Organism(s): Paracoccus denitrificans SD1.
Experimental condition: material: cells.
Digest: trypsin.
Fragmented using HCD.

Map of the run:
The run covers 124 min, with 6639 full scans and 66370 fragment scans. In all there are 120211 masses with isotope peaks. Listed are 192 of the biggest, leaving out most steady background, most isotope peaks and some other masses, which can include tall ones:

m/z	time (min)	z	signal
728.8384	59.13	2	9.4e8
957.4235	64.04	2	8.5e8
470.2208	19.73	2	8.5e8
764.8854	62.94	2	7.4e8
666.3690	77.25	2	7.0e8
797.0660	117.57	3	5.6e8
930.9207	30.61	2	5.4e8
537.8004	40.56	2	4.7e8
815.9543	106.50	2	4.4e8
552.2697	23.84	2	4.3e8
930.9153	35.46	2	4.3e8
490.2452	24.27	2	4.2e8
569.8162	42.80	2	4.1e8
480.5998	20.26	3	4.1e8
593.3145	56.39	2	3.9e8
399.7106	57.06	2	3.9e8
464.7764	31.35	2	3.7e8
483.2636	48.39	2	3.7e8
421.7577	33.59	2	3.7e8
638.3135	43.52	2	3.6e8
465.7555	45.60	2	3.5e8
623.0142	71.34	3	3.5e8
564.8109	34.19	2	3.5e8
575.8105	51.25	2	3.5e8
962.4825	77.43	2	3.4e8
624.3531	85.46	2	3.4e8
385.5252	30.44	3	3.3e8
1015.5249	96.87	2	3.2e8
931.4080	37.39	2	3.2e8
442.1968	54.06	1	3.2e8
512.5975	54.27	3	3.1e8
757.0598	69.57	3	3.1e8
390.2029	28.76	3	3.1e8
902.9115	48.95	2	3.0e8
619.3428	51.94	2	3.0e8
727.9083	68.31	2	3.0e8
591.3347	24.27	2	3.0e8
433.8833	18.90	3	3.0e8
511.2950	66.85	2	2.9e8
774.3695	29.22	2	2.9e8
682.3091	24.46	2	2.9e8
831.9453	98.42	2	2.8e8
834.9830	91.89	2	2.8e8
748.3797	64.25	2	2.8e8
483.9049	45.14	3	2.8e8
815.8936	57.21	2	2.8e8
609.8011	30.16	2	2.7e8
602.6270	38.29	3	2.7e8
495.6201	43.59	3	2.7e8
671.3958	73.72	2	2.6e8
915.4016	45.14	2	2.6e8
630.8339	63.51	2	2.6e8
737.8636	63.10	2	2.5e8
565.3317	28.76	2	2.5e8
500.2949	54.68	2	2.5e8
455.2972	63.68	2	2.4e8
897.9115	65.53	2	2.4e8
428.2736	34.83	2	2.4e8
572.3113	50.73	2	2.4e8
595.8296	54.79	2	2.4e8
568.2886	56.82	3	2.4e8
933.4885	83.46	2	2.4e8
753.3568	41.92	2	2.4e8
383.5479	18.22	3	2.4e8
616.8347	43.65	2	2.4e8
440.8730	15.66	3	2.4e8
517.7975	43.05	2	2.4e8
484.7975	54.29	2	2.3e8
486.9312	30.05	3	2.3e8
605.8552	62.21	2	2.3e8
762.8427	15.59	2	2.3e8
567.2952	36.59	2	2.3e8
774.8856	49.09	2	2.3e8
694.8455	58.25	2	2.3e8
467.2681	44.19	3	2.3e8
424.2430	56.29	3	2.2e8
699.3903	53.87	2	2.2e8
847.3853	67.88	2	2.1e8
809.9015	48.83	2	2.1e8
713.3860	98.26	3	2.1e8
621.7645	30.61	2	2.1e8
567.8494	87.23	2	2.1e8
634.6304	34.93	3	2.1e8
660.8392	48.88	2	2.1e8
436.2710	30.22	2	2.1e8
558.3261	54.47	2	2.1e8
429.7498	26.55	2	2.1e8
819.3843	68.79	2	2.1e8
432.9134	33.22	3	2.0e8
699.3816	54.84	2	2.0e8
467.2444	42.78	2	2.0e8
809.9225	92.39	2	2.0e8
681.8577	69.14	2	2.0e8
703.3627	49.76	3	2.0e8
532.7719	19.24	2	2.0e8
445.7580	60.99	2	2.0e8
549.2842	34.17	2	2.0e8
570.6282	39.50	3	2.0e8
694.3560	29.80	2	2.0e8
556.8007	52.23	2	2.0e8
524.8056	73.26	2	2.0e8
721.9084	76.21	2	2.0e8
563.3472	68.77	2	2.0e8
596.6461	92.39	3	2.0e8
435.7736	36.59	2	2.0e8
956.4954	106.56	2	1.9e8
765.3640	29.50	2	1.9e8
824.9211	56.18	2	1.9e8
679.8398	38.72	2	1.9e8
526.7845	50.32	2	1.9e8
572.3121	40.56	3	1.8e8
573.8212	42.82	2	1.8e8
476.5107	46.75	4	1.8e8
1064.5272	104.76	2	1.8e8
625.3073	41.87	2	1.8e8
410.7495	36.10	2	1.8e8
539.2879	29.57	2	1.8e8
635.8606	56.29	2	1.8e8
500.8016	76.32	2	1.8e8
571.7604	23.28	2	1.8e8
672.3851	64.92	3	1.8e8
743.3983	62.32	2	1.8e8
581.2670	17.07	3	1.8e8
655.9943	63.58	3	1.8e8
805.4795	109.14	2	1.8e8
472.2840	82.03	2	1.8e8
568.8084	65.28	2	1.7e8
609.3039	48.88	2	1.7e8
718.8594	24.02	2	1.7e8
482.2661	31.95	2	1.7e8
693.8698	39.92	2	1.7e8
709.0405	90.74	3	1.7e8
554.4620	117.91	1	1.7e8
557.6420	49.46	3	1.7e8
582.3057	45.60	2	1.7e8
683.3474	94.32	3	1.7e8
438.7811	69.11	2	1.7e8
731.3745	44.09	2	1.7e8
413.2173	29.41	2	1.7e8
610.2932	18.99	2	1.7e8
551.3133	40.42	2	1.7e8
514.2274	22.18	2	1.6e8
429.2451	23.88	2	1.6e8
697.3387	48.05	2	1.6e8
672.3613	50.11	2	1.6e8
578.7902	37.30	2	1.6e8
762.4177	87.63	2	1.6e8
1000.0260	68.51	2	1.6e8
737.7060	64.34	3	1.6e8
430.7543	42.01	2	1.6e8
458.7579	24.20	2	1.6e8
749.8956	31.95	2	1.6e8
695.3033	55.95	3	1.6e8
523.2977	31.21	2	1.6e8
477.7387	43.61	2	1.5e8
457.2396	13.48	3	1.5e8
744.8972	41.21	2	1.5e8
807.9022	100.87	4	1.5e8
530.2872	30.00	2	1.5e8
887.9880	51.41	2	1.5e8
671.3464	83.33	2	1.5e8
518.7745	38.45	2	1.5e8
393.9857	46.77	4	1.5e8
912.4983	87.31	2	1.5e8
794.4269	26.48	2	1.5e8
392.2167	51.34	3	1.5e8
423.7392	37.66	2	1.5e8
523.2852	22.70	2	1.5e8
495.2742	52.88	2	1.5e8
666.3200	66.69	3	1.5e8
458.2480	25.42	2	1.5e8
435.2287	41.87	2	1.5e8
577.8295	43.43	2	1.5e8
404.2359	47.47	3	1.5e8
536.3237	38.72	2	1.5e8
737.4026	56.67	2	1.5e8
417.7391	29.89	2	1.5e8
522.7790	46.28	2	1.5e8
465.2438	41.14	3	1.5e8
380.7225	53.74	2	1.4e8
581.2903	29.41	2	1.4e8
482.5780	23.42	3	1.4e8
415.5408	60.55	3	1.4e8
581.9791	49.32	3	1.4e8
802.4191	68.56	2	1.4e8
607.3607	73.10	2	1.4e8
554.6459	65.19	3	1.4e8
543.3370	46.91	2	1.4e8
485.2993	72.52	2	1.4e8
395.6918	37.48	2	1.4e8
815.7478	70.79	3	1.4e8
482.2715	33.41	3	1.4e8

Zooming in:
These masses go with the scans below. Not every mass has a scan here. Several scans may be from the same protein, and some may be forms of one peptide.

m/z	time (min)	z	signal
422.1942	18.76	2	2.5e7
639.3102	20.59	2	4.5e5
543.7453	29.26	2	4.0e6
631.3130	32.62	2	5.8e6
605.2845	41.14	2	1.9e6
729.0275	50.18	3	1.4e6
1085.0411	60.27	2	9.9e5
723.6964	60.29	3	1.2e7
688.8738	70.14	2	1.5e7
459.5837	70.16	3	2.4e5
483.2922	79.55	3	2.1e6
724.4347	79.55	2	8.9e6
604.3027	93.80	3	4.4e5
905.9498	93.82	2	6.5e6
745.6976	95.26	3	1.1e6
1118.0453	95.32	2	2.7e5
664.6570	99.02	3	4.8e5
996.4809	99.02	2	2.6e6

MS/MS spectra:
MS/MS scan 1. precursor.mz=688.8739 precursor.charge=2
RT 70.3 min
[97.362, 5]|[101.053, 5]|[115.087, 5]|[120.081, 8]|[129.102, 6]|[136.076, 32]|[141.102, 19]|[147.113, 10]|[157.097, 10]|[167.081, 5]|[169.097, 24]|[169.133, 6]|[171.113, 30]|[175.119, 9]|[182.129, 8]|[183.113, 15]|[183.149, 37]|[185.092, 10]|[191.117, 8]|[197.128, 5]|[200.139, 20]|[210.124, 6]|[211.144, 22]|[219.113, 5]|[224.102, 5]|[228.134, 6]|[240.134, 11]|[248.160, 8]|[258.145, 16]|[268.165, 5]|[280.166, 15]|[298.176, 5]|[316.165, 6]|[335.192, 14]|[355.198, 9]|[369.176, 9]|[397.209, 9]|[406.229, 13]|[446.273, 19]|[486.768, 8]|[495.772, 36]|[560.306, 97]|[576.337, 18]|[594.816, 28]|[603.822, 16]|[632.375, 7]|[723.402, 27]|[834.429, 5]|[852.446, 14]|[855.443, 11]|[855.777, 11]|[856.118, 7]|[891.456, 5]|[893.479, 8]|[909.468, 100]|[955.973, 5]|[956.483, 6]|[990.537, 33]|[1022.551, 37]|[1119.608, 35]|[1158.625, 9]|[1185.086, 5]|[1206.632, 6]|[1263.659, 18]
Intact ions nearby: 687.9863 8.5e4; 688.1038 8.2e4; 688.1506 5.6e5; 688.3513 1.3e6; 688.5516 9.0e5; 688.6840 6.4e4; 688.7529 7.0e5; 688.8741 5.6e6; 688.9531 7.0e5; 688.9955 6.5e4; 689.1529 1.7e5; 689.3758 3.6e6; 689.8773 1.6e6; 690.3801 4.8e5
Ions assigned: 147.113 y1 +K, 248.160 y2 +T, 335.192 y3 +S, 406.229 y4 +A, 576.337 y6 +GL, 723.402 y7 +F, 852.446 y8 +E, 909.468 y9 +G, 1022.551 y10 +L, 1119.608 y11 +P, 560.306 y11^2, 1206.632 y12 +S, 603.822 y12^2, 1263.659 y13 +G, 171.113 b2 +IG, 258.145 b3 +S, 355.198 b4 +P, 129.102 y1-H2O, 834.429 y8-H2O, 891.456 y9-H2O, 594.816 y12-H2O^2, 240.134 b3-H2O, 157.097 int(SP-CO), 167.081 int(SP-H2O), 183.149 int(PL-CO), 185.092 int(SP), 211.144 int(PL), 268.165 int(PLG), 280.166 int(SPL-H2O), 298.176 int(SPL), 397.209 int(PLGE), 120.081 imm. F
Top hit: IGSPLGEFGLASTK (firm)
Source protein: DUF2125 domain-containing protein (Pden_4521, A1BAP1)

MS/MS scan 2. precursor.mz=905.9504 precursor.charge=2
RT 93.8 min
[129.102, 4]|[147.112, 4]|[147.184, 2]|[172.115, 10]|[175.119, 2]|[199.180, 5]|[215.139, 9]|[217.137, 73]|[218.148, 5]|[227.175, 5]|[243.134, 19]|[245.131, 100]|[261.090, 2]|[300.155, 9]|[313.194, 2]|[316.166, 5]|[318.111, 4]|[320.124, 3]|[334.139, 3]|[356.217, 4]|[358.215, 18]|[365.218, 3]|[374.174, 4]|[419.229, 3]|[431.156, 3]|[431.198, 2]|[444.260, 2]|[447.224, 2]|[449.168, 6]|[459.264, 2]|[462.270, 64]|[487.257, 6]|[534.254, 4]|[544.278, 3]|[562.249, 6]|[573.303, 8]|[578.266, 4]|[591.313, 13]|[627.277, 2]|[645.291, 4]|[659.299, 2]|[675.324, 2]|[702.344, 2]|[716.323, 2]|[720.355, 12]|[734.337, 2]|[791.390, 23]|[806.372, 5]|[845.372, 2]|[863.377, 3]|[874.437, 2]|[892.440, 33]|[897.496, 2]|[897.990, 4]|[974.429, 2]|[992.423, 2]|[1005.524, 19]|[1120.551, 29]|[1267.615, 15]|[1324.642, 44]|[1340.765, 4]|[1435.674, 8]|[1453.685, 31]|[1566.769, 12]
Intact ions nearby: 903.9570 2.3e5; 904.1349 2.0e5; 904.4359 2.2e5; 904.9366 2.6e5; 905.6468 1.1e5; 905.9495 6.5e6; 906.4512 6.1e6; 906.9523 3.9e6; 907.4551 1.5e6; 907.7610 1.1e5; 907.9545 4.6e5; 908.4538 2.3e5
Ions assigned: 147.112 y1 +K, 218.148 y2 +A, 365.218 y3 +F, 462.270 y4 +P, 591.313 y5 +E, 720.355 y6 +E, 791.390 y7 +A, 892.440 y8 +T, 1005.524 y9 +L, 1120.551 y10 +D, 1267.615 y11 +F, 1324.642 y12 +G, 1453.685 y13 +E, 1566.769 y14 +I, 245.131 b2 +ML, 358.215 b3 +I, 487.257 b4 +E, 544.278 b5 +G, 806.372 b7 +FD, 129.102 y1-H2O, 444.260 y4-H2O, 573.303 y5-H2O, 702.344 y6-H2O, 874.437 y8-H2O, 1435.674 y13-H2O, 217.137 a2, 459.264 a4, 199.180 int(LI-CO), 215.139 int(LT), 227.175 int(LI), 243.134 int(IE), 300.155 int(IEG), 316.166 int(PFA), 320.124 int(GFD), 334.139 int(EGF), 356.217 int(LIE), 374.174 int(EPF), 447.224 int(IEGF), 449.168 int(EGFD)
Top hit: MLIEGFDLTAEEPFAK (firm)
Source protein: DUF2125 domain-containing protein (Pden_4521, A1BAP1)

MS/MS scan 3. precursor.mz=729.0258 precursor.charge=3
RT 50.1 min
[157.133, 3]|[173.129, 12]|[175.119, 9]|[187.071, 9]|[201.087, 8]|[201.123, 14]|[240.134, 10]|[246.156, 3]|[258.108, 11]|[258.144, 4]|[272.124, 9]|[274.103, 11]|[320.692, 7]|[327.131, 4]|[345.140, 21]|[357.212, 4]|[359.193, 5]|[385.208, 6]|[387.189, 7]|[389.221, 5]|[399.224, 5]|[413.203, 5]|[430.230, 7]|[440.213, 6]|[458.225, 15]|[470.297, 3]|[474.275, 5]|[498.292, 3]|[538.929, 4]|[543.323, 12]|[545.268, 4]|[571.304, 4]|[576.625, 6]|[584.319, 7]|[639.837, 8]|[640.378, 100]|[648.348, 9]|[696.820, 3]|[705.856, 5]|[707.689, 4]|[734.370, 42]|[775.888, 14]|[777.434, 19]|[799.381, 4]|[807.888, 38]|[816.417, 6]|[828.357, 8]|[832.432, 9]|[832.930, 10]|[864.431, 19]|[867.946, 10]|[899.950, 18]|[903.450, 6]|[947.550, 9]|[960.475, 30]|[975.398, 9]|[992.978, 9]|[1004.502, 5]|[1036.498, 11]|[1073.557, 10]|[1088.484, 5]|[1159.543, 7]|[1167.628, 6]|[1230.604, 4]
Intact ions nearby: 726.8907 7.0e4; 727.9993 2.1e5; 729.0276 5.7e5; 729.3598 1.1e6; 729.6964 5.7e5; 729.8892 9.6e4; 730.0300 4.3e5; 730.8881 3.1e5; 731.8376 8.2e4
Ions assigned: 175.119 y1 +R, 246.156 y2 +A, 543.323 y5 +PTV, 640.378 y6 +P, 320.692 y6^2, 777.434 y7 +H, 389.221 y7^2, 947.550 y9 +GL, 474.275 y9^2, 1167.628 y11 +GY, 584.319 y11^2, 648.348 y12^2 +Q, 705.856 y13^2 +D, 734.370 y14^2 +G, 807.888 y15^2 +M(+15.99), 864.431 y16^2 +L, 899.950 y17^2 +A, 992.978 y19^2 +GE, 1036.498 y20^2 +S, 201.123 b2 +IS, 258.144 b3 +G, 387.189 b4 +E, 458.225 b5 +A, 571.304 b6 +L, 639.837 y12-NH3^2, 775.888 y15-CH4SO^2, 799.381 y15-NH3^2, 832.432 y16-CH4SO^2, 867.946 y17-CH4SO^2, 1004.502 y20-CH4SO^2, 240.134 b3-H2O, 440.213 b5-H2O, 173.129 a2, 359.193 a4, 430.230 a5, 187.071 int(GE), 201.087 int(EA), 258.108 int(GEA), 274.103 int(SGE), 345.140 int(SGEA), 832.930 y16-CH4SO^2+i
Top hit: ISGEALM(+15.99)GDQGYGLHPPTVAR (firm)
Source protein: Uridylate kinase (pyrH, A1B965)

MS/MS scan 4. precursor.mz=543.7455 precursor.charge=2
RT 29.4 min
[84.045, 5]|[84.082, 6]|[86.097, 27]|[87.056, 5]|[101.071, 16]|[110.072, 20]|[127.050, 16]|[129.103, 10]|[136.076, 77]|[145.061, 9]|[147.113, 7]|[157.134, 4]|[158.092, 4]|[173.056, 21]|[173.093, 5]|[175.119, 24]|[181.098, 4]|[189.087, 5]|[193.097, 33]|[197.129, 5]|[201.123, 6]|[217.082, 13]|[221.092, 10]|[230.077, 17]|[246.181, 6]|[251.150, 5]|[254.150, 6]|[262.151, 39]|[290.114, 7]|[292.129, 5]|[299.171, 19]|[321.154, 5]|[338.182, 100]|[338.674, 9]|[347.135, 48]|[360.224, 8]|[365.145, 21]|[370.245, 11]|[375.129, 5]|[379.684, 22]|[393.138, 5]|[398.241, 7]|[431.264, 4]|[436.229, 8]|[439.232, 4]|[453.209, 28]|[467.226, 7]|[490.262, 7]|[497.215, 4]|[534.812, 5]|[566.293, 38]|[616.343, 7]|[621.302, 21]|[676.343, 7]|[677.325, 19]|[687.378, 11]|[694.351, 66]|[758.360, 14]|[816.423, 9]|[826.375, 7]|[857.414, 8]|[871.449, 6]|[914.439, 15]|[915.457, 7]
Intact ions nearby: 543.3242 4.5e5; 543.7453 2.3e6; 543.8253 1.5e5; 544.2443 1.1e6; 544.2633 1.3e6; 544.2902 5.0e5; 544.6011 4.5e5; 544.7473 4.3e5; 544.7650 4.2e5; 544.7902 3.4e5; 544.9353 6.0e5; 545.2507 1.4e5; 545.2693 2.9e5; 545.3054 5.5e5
Ions assigned: 175.119 y1 +R, 338.182 y2 +Y, 453.209 y3 +D, 566.293 y4 +I, 694.351 y5 +Q, 857.414 y6 +Y, 914.439 y7 +G, 173.056 b2 +GD, 230.077 b3 +G, 393.138 b4 +Y, 158.092 y1-NH3, 321.154 y2-NH3, 676.343 y5-H2O, 677.325 y5-NH3, 338.674 y5-H2O^2, 375.129 b4-H2O, 145.061 a2, 365.145 a4, 193.097 int(GY-CO), 221.092 int(GY), 292.129 int(YQ), 84.045 imm. Q-NH3, 86.097 imm. L/I, 101.071 imm. Q, 136.076 imm. Y
Top hit: GDGYQIDYR (firm)
Source protein: DUF2125 domain-containing protein (Pden_4521, A1BAP1)
Further peaks fit a co-eluting peptide: SELHMLDSR, charge 2, m/z 544.26; its peaks: 217.082 b2, 262.151 y2, 467.226 b4, 490.262 y4, 621.302 y5, 758.360 y6, 826.375 b7, 871.449 y7

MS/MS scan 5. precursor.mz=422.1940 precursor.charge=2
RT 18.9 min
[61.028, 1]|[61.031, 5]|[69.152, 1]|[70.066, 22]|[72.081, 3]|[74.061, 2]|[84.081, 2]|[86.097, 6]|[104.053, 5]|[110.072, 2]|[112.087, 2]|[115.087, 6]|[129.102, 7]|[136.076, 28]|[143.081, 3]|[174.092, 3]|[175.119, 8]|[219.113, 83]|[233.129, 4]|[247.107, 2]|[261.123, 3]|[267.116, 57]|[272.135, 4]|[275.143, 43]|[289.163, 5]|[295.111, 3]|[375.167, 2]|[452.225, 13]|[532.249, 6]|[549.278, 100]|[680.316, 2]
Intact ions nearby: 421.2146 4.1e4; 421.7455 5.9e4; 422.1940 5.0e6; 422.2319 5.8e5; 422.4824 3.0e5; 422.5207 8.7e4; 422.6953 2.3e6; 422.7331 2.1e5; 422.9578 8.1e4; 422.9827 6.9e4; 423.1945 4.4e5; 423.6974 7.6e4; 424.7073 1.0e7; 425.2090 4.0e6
Ions assigned: no ion series assigned
Top hit: no confident match

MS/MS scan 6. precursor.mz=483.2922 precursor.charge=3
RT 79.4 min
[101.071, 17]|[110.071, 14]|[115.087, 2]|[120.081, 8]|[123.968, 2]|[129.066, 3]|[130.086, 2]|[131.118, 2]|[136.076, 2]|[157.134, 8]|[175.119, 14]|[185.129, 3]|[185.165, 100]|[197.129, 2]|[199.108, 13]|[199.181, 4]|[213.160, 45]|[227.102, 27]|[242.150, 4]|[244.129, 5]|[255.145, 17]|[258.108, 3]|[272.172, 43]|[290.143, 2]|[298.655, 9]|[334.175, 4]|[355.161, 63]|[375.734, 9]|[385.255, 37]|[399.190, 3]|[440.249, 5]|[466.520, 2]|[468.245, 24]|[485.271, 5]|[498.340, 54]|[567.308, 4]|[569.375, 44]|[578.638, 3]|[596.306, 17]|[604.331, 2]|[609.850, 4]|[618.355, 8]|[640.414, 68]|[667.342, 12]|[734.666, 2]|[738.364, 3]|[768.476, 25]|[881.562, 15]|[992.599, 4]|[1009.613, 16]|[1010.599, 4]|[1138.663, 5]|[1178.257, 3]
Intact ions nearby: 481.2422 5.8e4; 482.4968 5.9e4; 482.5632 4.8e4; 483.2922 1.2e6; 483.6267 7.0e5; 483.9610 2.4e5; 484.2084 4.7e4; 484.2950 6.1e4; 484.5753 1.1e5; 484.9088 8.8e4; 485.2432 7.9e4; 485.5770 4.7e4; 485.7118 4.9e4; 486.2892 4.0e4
Ions assigned: 175.119 y1 +R, 272.172 y2 +P, 385.255 y3 +L, 498.340 y4 +L, 569.375 y5 +A, 640.414 y6 +A, 768.476 y7 +Q, 881.562 y8 +L, 1009.613 y9 +Q, 1138.663 y10 +E, 618.355 y11^2 +P, 213.160 b2 +LV, 567.308 b5 +PEQ, 255.145 y2-NH3, 609.850 y11-NH3^2, 185.165 a2, 157.134 int(AL-CO), 185.129 int(AL), 197.129 int(VP), 199.108 int(PE-CO), 227.102 int(PE), 242.150 int(QL), 258.108 int(EQ), 355.161 int(PEQ), 468.245 int(PEQL), 596.306 int(PEQLQ), 667.342 int(PEQLQA), 101.071 imm. Q
Top hit: LVPEQLQAALLPR (firm)
Source protein: DUF2125 domain-containing protein (Pden_4521, A1BAP1)

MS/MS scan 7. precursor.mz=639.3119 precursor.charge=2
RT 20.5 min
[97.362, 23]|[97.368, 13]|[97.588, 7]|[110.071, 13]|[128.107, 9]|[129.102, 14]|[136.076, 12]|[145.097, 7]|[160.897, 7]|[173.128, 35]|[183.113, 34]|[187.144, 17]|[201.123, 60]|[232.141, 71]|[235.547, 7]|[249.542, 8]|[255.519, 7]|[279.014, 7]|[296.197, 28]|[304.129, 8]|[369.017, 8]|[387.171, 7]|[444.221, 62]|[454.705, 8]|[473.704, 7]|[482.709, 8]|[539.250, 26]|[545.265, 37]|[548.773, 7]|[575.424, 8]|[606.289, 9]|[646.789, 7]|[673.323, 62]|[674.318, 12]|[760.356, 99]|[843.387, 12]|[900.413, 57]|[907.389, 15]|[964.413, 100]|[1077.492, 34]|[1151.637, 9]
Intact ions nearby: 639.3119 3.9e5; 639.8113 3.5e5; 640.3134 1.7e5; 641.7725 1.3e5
Ions assigned: 232.141 y2 +GR, 444.221 y4 +PD, 545.265 y5 +T, 673.323 y7 +GA, 760.356 y8 +S, 907.389 y9 +M(+15.99), 964.413 y10 +G, 482.709 y10^2, 1077.492 y11 +I, 539.250 y11^2, 201.123 b2 +VT, 843.387 y9-CH4SO, 900.413 y10-CH4SO, 473.704 y10-H2O^2, 183.113 b2-H2O, 296.197 b3-H2O, 173.128 a2
Top hit: VTIGM(+15.99)SGATPDGR (firm)
Source protein: DUF2125 domain-containing protein (Pden_4521, A1BAP1)

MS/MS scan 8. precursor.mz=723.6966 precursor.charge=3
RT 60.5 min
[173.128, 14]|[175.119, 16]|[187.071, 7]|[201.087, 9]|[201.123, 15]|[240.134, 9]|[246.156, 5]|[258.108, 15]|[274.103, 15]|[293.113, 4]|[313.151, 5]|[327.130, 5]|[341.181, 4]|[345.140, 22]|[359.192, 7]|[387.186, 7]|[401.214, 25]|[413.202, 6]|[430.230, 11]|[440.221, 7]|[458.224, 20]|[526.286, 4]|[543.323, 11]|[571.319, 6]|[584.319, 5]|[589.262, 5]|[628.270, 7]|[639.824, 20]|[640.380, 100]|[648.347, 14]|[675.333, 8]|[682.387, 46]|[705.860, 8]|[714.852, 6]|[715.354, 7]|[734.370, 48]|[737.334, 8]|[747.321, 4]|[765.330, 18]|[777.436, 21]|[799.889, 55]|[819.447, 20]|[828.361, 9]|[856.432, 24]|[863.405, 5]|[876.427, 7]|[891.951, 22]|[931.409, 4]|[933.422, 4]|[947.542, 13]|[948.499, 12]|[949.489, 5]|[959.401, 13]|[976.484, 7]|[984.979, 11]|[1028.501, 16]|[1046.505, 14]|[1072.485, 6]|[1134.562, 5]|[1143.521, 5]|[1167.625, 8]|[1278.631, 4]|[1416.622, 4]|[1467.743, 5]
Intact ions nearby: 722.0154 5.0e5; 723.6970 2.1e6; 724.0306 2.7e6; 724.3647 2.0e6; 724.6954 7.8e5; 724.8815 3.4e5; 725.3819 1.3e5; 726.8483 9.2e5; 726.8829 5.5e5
Against scan 3, this peptide measures about 15.99 Da lighter. The peaks in common include scan 3's y6, y7, y9, y11, y11^2, y12^2, y13^2 and y14^2. Shifted by that mass, divided by the ion's charge: scan 3's y15^2 to 799.889, y16^2 to 856.432, y17^2 to 891.951, y19^2 to 984.979, y20^2 to 1028.501.
Ions assigned: 175.119 y1 +R, 246.156 y2 +A, 543.323 y5 +PTV, 640.380 y6 +P, 777.436 y7 +H, 947.542 y9 +GL, 1167.625 y11 +GY, 584.319 y11^2, 648.347 y12^2 +Q, 705.860 y13^2 +D, 1467.743 y14 +G, 734.370 y14^2, 799.889 y15^2 +M, 856.432 y16^2 +L, 891.951 y17^2 +A, 984.979 y19^2 +GE, 1028.501 y20^2 +S, 201.123 b2 +IS, 387.186 b4 +GE, 458.224 b5 +A, 240.134 b3-H2O, 173.128 a2, 359.192 a4, 430.230 a5, 187.071 int(GE), 201.087 int(EA), 258.108 int(GEA), 274.103 int(SGE), 345.140 int(SGEA)
Top hit: ISGEALMGDQGYGLHPPTVAR (firm)
Source protein: Uridylate kinase (pyrH, A1B965)

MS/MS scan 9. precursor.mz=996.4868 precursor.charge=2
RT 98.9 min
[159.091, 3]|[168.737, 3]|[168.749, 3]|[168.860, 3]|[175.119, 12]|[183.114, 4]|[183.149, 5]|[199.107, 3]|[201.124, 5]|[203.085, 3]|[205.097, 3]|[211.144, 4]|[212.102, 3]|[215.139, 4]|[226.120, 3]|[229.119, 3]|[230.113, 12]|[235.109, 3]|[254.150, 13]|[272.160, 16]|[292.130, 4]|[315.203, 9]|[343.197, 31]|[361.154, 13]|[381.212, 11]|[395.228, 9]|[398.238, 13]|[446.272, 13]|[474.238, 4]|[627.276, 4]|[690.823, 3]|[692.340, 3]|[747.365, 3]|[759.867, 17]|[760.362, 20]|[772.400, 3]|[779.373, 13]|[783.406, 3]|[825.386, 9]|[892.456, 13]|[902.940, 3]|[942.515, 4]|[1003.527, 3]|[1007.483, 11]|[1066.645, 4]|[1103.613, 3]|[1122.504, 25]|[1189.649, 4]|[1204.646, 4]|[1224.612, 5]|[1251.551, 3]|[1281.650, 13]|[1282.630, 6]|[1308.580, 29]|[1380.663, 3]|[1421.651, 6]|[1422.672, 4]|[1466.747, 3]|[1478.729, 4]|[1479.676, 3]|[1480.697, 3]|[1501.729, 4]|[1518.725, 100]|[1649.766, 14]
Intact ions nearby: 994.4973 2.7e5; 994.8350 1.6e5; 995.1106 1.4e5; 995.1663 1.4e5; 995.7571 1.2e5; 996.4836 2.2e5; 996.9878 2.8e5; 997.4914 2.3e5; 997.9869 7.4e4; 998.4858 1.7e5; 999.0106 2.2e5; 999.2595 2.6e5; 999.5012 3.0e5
Ions assigned: 175.119 y1 +R, 446.272 y4 +ATV, 692.340 y6 +MD, 779.373 y7 +S, 892.456 y8 +L, 1007.483 y9 +D, 1122.504 y10 +D, 1308.580 y11 +W, 1518.725 y13 +PL, 759.867 y13^2, 1649.766 y14 +M, 825.386 y14^2, 201.124 b2 +LS, 272.160 b3 +A, 343.197 b4 +A, 474.238 b5 +M, 183.114 b2-H2O, 254.150 b3-H2O, 315.203 a4, 183.149 int(PL-CO), 203.085 int(AM), 211.144 int(PL), 212.102 int(SAA-H2O), 229.119 int(DL), 230.113 int(SAA), 361.154 int(SAAM), 627.276 int(PLWDD), 159.091 imm. W, 760.362 y13^2+i
Top hit: LSAAMPLWDDLSMDATVR (good)
Source protein: DUF2125 domain-containing protein (Pden_4521, A1BAP1)

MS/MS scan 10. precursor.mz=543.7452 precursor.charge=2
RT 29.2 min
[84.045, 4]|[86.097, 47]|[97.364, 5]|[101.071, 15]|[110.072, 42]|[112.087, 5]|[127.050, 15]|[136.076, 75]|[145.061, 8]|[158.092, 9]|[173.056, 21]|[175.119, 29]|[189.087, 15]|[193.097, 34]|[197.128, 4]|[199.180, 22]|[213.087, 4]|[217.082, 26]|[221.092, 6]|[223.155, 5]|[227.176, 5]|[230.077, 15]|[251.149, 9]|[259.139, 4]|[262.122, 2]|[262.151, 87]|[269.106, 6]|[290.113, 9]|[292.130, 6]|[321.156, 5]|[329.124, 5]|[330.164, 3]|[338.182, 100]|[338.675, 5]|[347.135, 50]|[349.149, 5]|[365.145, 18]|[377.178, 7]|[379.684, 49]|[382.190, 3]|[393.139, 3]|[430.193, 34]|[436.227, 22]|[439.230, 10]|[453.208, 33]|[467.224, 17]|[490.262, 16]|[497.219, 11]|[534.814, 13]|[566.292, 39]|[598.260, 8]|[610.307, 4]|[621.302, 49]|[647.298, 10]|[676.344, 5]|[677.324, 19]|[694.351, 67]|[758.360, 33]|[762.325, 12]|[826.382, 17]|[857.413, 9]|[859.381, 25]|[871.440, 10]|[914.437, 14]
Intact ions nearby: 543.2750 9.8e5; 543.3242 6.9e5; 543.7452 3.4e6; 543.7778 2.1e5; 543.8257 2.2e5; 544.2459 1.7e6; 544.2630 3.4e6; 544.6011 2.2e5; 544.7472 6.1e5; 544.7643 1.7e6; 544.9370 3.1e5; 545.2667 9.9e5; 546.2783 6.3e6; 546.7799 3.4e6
Same precursor as scan 4 and at about the same time. Recurring here: that scan's b4, y1, y2, y3, y4, y5, y6 and y7.
Ions assigned: 175.119 y1 +R, 338.182 y2 +Y, 453.208 y3 +D, 566.292 y4 +I, 694.351 y5 +Q, 857.413 y6 +Y, 914.437 y7 +G, 173.056 b2 +GD, 230.077 b3 +G, 393.139 b4 +Y, 158.092 y1-NH3, 321.156 y2-NH3, 676.344 y5-H2O, 677.324 y5-NH3, 338.675 y5-H2O^2, 145.061 a2, 365.145 a4, 349.149 int(GYQ), 84.045 imm. Q-NH3, 86.097 imm. L/I, 101.071 imm. Q, 112.087 imm. R-NH3, 136.076 imm. Y
Top hit: GDGYQIDYR (firm)
Source protein: DUF2125 domain-containing protein (Pden_4521, A1BAP1)
Further peaks fit a co-eluting peptide: SELHMLDSR, charge 2, m/z 544.26; its peaks: 217.082 b2, 262.151 y2, 330.164 b3, 377.178 y3, 467.224 b4, 490.262 y4, 598.260 b5, 621.302 y5, 758.360 y6, 871.440 y7

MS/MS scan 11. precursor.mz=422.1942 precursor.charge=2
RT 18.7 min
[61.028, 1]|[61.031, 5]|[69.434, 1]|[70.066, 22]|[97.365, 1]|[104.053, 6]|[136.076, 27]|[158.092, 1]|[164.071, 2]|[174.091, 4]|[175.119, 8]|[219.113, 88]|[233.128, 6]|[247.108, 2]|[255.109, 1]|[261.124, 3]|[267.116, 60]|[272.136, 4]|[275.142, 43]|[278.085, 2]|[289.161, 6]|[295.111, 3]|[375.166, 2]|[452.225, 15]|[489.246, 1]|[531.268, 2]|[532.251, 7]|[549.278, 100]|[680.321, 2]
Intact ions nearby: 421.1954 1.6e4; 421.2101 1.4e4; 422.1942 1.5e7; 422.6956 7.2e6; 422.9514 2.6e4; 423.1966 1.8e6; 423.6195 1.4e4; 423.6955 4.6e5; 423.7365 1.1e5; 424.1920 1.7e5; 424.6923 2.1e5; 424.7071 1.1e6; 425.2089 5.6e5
Ions assigned: no ion series assigned
Top hit: no confident match

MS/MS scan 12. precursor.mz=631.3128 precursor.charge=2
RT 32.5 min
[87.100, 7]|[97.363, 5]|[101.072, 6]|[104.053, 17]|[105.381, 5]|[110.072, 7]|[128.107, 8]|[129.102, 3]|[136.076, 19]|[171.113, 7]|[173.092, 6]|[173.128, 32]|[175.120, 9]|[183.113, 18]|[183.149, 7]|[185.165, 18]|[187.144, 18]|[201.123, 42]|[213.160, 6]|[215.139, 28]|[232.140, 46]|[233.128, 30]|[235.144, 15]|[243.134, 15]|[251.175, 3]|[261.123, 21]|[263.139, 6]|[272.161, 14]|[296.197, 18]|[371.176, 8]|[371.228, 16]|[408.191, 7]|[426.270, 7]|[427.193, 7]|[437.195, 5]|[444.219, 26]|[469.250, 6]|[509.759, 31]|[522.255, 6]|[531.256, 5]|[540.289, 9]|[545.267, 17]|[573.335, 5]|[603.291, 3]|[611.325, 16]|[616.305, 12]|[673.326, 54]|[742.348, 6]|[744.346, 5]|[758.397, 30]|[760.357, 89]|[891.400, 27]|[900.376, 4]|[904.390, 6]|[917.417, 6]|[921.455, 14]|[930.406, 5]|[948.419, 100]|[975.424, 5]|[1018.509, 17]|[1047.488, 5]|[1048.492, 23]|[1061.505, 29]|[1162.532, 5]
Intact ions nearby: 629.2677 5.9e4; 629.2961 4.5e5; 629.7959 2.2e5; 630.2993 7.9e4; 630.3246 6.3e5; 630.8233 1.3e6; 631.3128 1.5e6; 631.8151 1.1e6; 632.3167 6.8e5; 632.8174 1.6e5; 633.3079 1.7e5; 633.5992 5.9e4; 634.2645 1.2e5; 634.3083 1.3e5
Against scan 7, this peptide measures about 16.00 Da lighter. The peaks in common include scan 7's b2, y2, y4, y5, y7 and y8. Shifted by that mass, divided by the ion's charge: that scan's y9 to 891.400, y10 to 948.419, y11 to 1061.505, y11^2 to 531.256.
Ions assigned: 175.120 y1 +R, 232.140 y2 +G, 444.219 y4 +PD, 545.267 y5 +T, 616.305 y6 +A, 673.326 y7 +G, 760.357 y8 +S, 891.400 y9 +M, 948.419 y10 +G, 1061.505 y11 +I, 531.256 y11^2, 201.123 b2 +VT, 371.228 b4 +IG, 427.193 y4-NH3, 742.348 y8-H2O, 437.195 y9-H2O^2, 930.406 y10-H2O, 522.255 y11-H2O^2, 183.113 b2-H2O, 296.197 b3-H2O, 173.128 a2, 171.113 int(IG), 173.092 int(AT), 187.144 int(TI-CO), 215.139 int(TI), 272.161 int(TIG), 104.053 imm. M
Top hit: VTIGMSGATPDGR (firm)
Source protein: DUF2125 domain-containing protein (Pden_4521, A1BAP1)

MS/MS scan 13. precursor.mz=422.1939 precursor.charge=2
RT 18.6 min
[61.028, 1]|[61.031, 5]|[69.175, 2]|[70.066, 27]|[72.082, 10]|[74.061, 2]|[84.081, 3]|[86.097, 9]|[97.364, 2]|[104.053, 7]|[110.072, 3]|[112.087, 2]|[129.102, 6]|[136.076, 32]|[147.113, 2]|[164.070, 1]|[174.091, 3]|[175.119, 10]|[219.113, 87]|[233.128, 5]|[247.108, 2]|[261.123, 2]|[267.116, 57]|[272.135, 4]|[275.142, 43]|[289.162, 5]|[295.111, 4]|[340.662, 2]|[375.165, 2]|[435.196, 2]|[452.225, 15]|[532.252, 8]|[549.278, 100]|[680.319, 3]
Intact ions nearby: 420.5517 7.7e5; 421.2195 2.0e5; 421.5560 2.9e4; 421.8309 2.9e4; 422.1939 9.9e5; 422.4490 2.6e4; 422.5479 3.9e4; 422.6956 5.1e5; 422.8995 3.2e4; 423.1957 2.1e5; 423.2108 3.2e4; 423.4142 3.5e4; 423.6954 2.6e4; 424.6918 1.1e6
Ions assigned: no ion series assigned
Top hit: no peptide assigned

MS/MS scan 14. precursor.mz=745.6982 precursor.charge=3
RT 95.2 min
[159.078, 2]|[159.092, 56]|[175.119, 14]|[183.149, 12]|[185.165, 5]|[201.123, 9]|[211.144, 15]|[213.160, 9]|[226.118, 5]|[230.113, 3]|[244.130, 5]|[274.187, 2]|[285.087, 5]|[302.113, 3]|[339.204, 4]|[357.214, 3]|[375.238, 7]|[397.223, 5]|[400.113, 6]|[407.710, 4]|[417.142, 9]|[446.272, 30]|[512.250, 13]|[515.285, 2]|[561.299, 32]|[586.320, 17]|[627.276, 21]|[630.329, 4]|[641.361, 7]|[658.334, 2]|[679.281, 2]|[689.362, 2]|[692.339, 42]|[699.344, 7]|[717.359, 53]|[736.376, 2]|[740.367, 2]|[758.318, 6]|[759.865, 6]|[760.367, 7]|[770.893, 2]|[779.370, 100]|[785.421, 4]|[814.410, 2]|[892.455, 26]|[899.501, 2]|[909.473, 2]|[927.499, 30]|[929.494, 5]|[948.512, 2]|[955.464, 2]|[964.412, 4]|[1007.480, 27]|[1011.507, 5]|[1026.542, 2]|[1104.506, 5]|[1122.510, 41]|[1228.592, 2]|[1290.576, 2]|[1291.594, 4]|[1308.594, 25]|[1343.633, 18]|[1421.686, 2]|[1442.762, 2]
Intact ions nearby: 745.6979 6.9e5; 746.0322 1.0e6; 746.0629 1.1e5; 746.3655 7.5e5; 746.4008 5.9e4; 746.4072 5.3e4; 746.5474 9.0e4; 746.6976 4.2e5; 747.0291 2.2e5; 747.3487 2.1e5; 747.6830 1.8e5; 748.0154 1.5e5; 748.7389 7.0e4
Compared with scan 9, the neutral mass is about 243.11 Da heavier. Recurring here: that scan's y4, y6, y7, y8, y9, y10, y11 and y13^2. Shifted by that mass: scan 9's b3 to 515.285 (b5 here), b4 to 586.320 (b6 here), b5 to 717.359 (b7 here).
Ions assigned: 175.119 y1 +R, 274.187 y2 +V, 375.238 y3 +T, 446.272 y4 +A, 561.299 y5 +D, 692.339 y6 +M, 779.370 y7 +S, 892.455 y8 +L, 1007.480 y9 +D, 1122.510 y10 +D, 1308.594 y11 +W, 1421.686 y12 +L, 759.865 y13^2 +P, 244.130 b2 +DK, 357.214 b3 +L, 515.285 b5 +SA, 586.320 b6 +A, 717.359 b7 +M, 814.410 b8 +P, 407.710 b8^2, 927.499 b9 +L, 1228.592 b11 +WD, 1343.633 b12 +D, 1104.506 y10-H2O, 1290.576 y11-H2O, 226.118 b2-H2O, 339.204 b3-H2O, 699.344 b7-H2O, 689.362 a7, 899.501 a9, 183.149 int(PL-CO), 201.123 int(LS), 211.144 int(PL), 230.113 int(SAA), 302.113 int(WD), 397.223 int(PLW), 417.142 int(WDD), 512.250 int(PLWD), 627.276 int(PLWDD), 740.367 int(PLWDDL), 159.092 imm. W, 760.367 y13^2+i
Top hit: DKLSAAMPLWDDLSMDATVR (firm)
Source protein: DUF2125 domain-containing protein (Pden_4521, A1BAP1)

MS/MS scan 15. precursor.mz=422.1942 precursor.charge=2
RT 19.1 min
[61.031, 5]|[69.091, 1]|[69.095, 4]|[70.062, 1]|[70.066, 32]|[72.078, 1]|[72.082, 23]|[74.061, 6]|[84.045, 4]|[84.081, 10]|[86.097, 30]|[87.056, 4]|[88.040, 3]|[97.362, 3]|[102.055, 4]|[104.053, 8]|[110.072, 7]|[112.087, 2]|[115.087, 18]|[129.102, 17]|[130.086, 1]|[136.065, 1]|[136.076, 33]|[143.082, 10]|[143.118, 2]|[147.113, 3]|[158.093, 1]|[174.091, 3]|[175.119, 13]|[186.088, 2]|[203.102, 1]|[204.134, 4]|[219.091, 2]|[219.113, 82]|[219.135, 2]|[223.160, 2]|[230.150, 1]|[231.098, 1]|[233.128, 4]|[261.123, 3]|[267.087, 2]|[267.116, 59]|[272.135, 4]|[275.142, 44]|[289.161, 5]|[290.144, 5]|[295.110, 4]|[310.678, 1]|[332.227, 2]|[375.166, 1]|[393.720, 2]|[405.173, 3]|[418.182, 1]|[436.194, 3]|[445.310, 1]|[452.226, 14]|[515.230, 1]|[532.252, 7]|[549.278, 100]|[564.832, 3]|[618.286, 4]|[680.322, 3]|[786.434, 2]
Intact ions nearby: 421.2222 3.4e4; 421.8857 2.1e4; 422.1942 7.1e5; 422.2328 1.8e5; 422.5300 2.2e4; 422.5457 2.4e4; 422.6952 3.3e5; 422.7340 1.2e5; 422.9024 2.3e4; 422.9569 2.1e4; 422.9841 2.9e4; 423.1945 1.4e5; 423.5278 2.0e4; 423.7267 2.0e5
Ions assigned: no ion series assigned
Top hit: unassigned

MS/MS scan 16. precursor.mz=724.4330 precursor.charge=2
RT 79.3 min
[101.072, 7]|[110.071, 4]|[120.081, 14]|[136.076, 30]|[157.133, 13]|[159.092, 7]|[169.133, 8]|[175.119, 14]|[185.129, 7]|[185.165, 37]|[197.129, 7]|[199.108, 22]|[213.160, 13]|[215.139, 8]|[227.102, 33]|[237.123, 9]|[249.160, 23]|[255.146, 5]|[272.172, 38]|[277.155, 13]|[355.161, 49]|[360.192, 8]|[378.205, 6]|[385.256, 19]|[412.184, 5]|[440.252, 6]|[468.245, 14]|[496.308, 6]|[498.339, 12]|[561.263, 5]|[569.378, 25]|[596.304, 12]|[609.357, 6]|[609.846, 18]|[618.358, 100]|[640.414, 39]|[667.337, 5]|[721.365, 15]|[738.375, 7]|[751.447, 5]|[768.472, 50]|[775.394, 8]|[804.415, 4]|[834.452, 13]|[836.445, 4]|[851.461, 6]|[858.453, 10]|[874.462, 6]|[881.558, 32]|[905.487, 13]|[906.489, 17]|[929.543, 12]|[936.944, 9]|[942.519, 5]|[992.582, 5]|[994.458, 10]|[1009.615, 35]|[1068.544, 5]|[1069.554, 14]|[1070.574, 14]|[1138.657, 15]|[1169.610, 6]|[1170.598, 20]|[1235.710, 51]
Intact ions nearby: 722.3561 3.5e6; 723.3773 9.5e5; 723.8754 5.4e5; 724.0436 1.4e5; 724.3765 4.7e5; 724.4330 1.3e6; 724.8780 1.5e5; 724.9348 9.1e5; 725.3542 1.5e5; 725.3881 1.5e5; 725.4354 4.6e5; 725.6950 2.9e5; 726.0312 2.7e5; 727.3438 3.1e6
The same neutral mass as scan 6, at another charge and at about the same time. The peaks in common include scan 6's y4, y5, y6, y7, y8, y9, y10 and y11^2.
Ions assigned: 175.119 y1 +R, 272.172 y2 +P, 385.256 y3 +L, 498.339 y4 +L, 569.378 y5 +A, 640.414 y6 +A, 768.472 y7 +Q, 881.558 y8 +L, 1009.615 y9 +Q, 1138.657 y10 +E, 1235.710 y11 +P, 618.358 y11^2, 213.160 b2 +LV, 255.146 y2-NH3, 751.447 y7-NH3, 992.582 y9-NH3, 609.357 y11-H2O^2, 609.846 y11-NH3^2, 185.165 a2, 157.133 int(AL-CO), 169.133 int(VP-CO), 185.129 int(AL), 197.129 int(VP), 199.108 int(PE-CO), 227.102 int(PE), 355.161 int(PEQ), 468.245 int(PEQL), 596.304 int(PEQLQ), 667.337 int(PEQLQA), 101.072 imm. Q
Top hit: LVPEQLQAALLPR (firm)
Source protein: DUF2125 domain-containing protein (Pden_4521, A1BAP1)

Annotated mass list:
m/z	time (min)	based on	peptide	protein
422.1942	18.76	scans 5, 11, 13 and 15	not assigned	-
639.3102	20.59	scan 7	VTIGM(+15.99)SGATPDGR	DUF2125 domain-containing protein (A1BAP1)
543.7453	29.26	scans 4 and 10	GDGYQIDYR	DUF2125 domain-containing protein (A1BAP1)
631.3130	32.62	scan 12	VTIGMSGATPDGR	DUF2125 domain-containing protein (A1BAP1)
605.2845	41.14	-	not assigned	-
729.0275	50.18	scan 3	ISGEALM(+15.99)GDQGYGLHPPTVAR	pyrH
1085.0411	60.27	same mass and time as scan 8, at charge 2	ISGEALMGDQGYGLHPPTVAR	pyrH
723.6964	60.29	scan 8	ISGEALMGDQGYGLHPPTVAR	pyrH
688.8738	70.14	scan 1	IGSPLGEFGLASTK	DUF2125 domain-containing protein (A1BAP1)
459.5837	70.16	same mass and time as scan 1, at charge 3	IGSPLGEFGLASTK	DUF2125 domain-containing protein (A1BAP1)
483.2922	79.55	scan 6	LVPEQLQAALLPR	DUF2125 domain-containing protein (A1BAP1)
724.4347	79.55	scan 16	LVPEQLQAALLPR	DUF2125 domain-containing protein (A1BAP1)
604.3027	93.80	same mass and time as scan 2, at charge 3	MLIEGFDLTAEEPFAK	DUF2125 domain-containing protein (A1BAP1)
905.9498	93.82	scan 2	MLIEGFDLTAEEPFAK	DUF2125 domain-containing protein (A1BAP1)
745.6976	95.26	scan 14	DKLSAAMPLWDDLSMDATVR	DUF2125 domain-containing protein (A1BAP1)
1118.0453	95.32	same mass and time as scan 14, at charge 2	DKLSAAMPLWDDLSMDATVR	DUF2125 domain-containing protein (A1BAP1)
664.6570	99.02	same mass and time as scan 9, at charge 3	LSAAMPLWDDLSMDATVR	DUF2125 domain-containing protein (A1BAP1)
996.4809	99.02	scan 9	LSAAMPLWDDLSMDATVR	DUF2125 domain-containing protein (A1BAP1)

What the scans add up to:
- Scans 1, 2, 4, 6, 7, 9, 10, 12, 14 and 16: 7 peptides of DUF2125 domain-containing protein (Pden_4521, A1BAP1). These scans cover residues 269-288, 292-318, 364-392 and 406-414 of its 500 residues.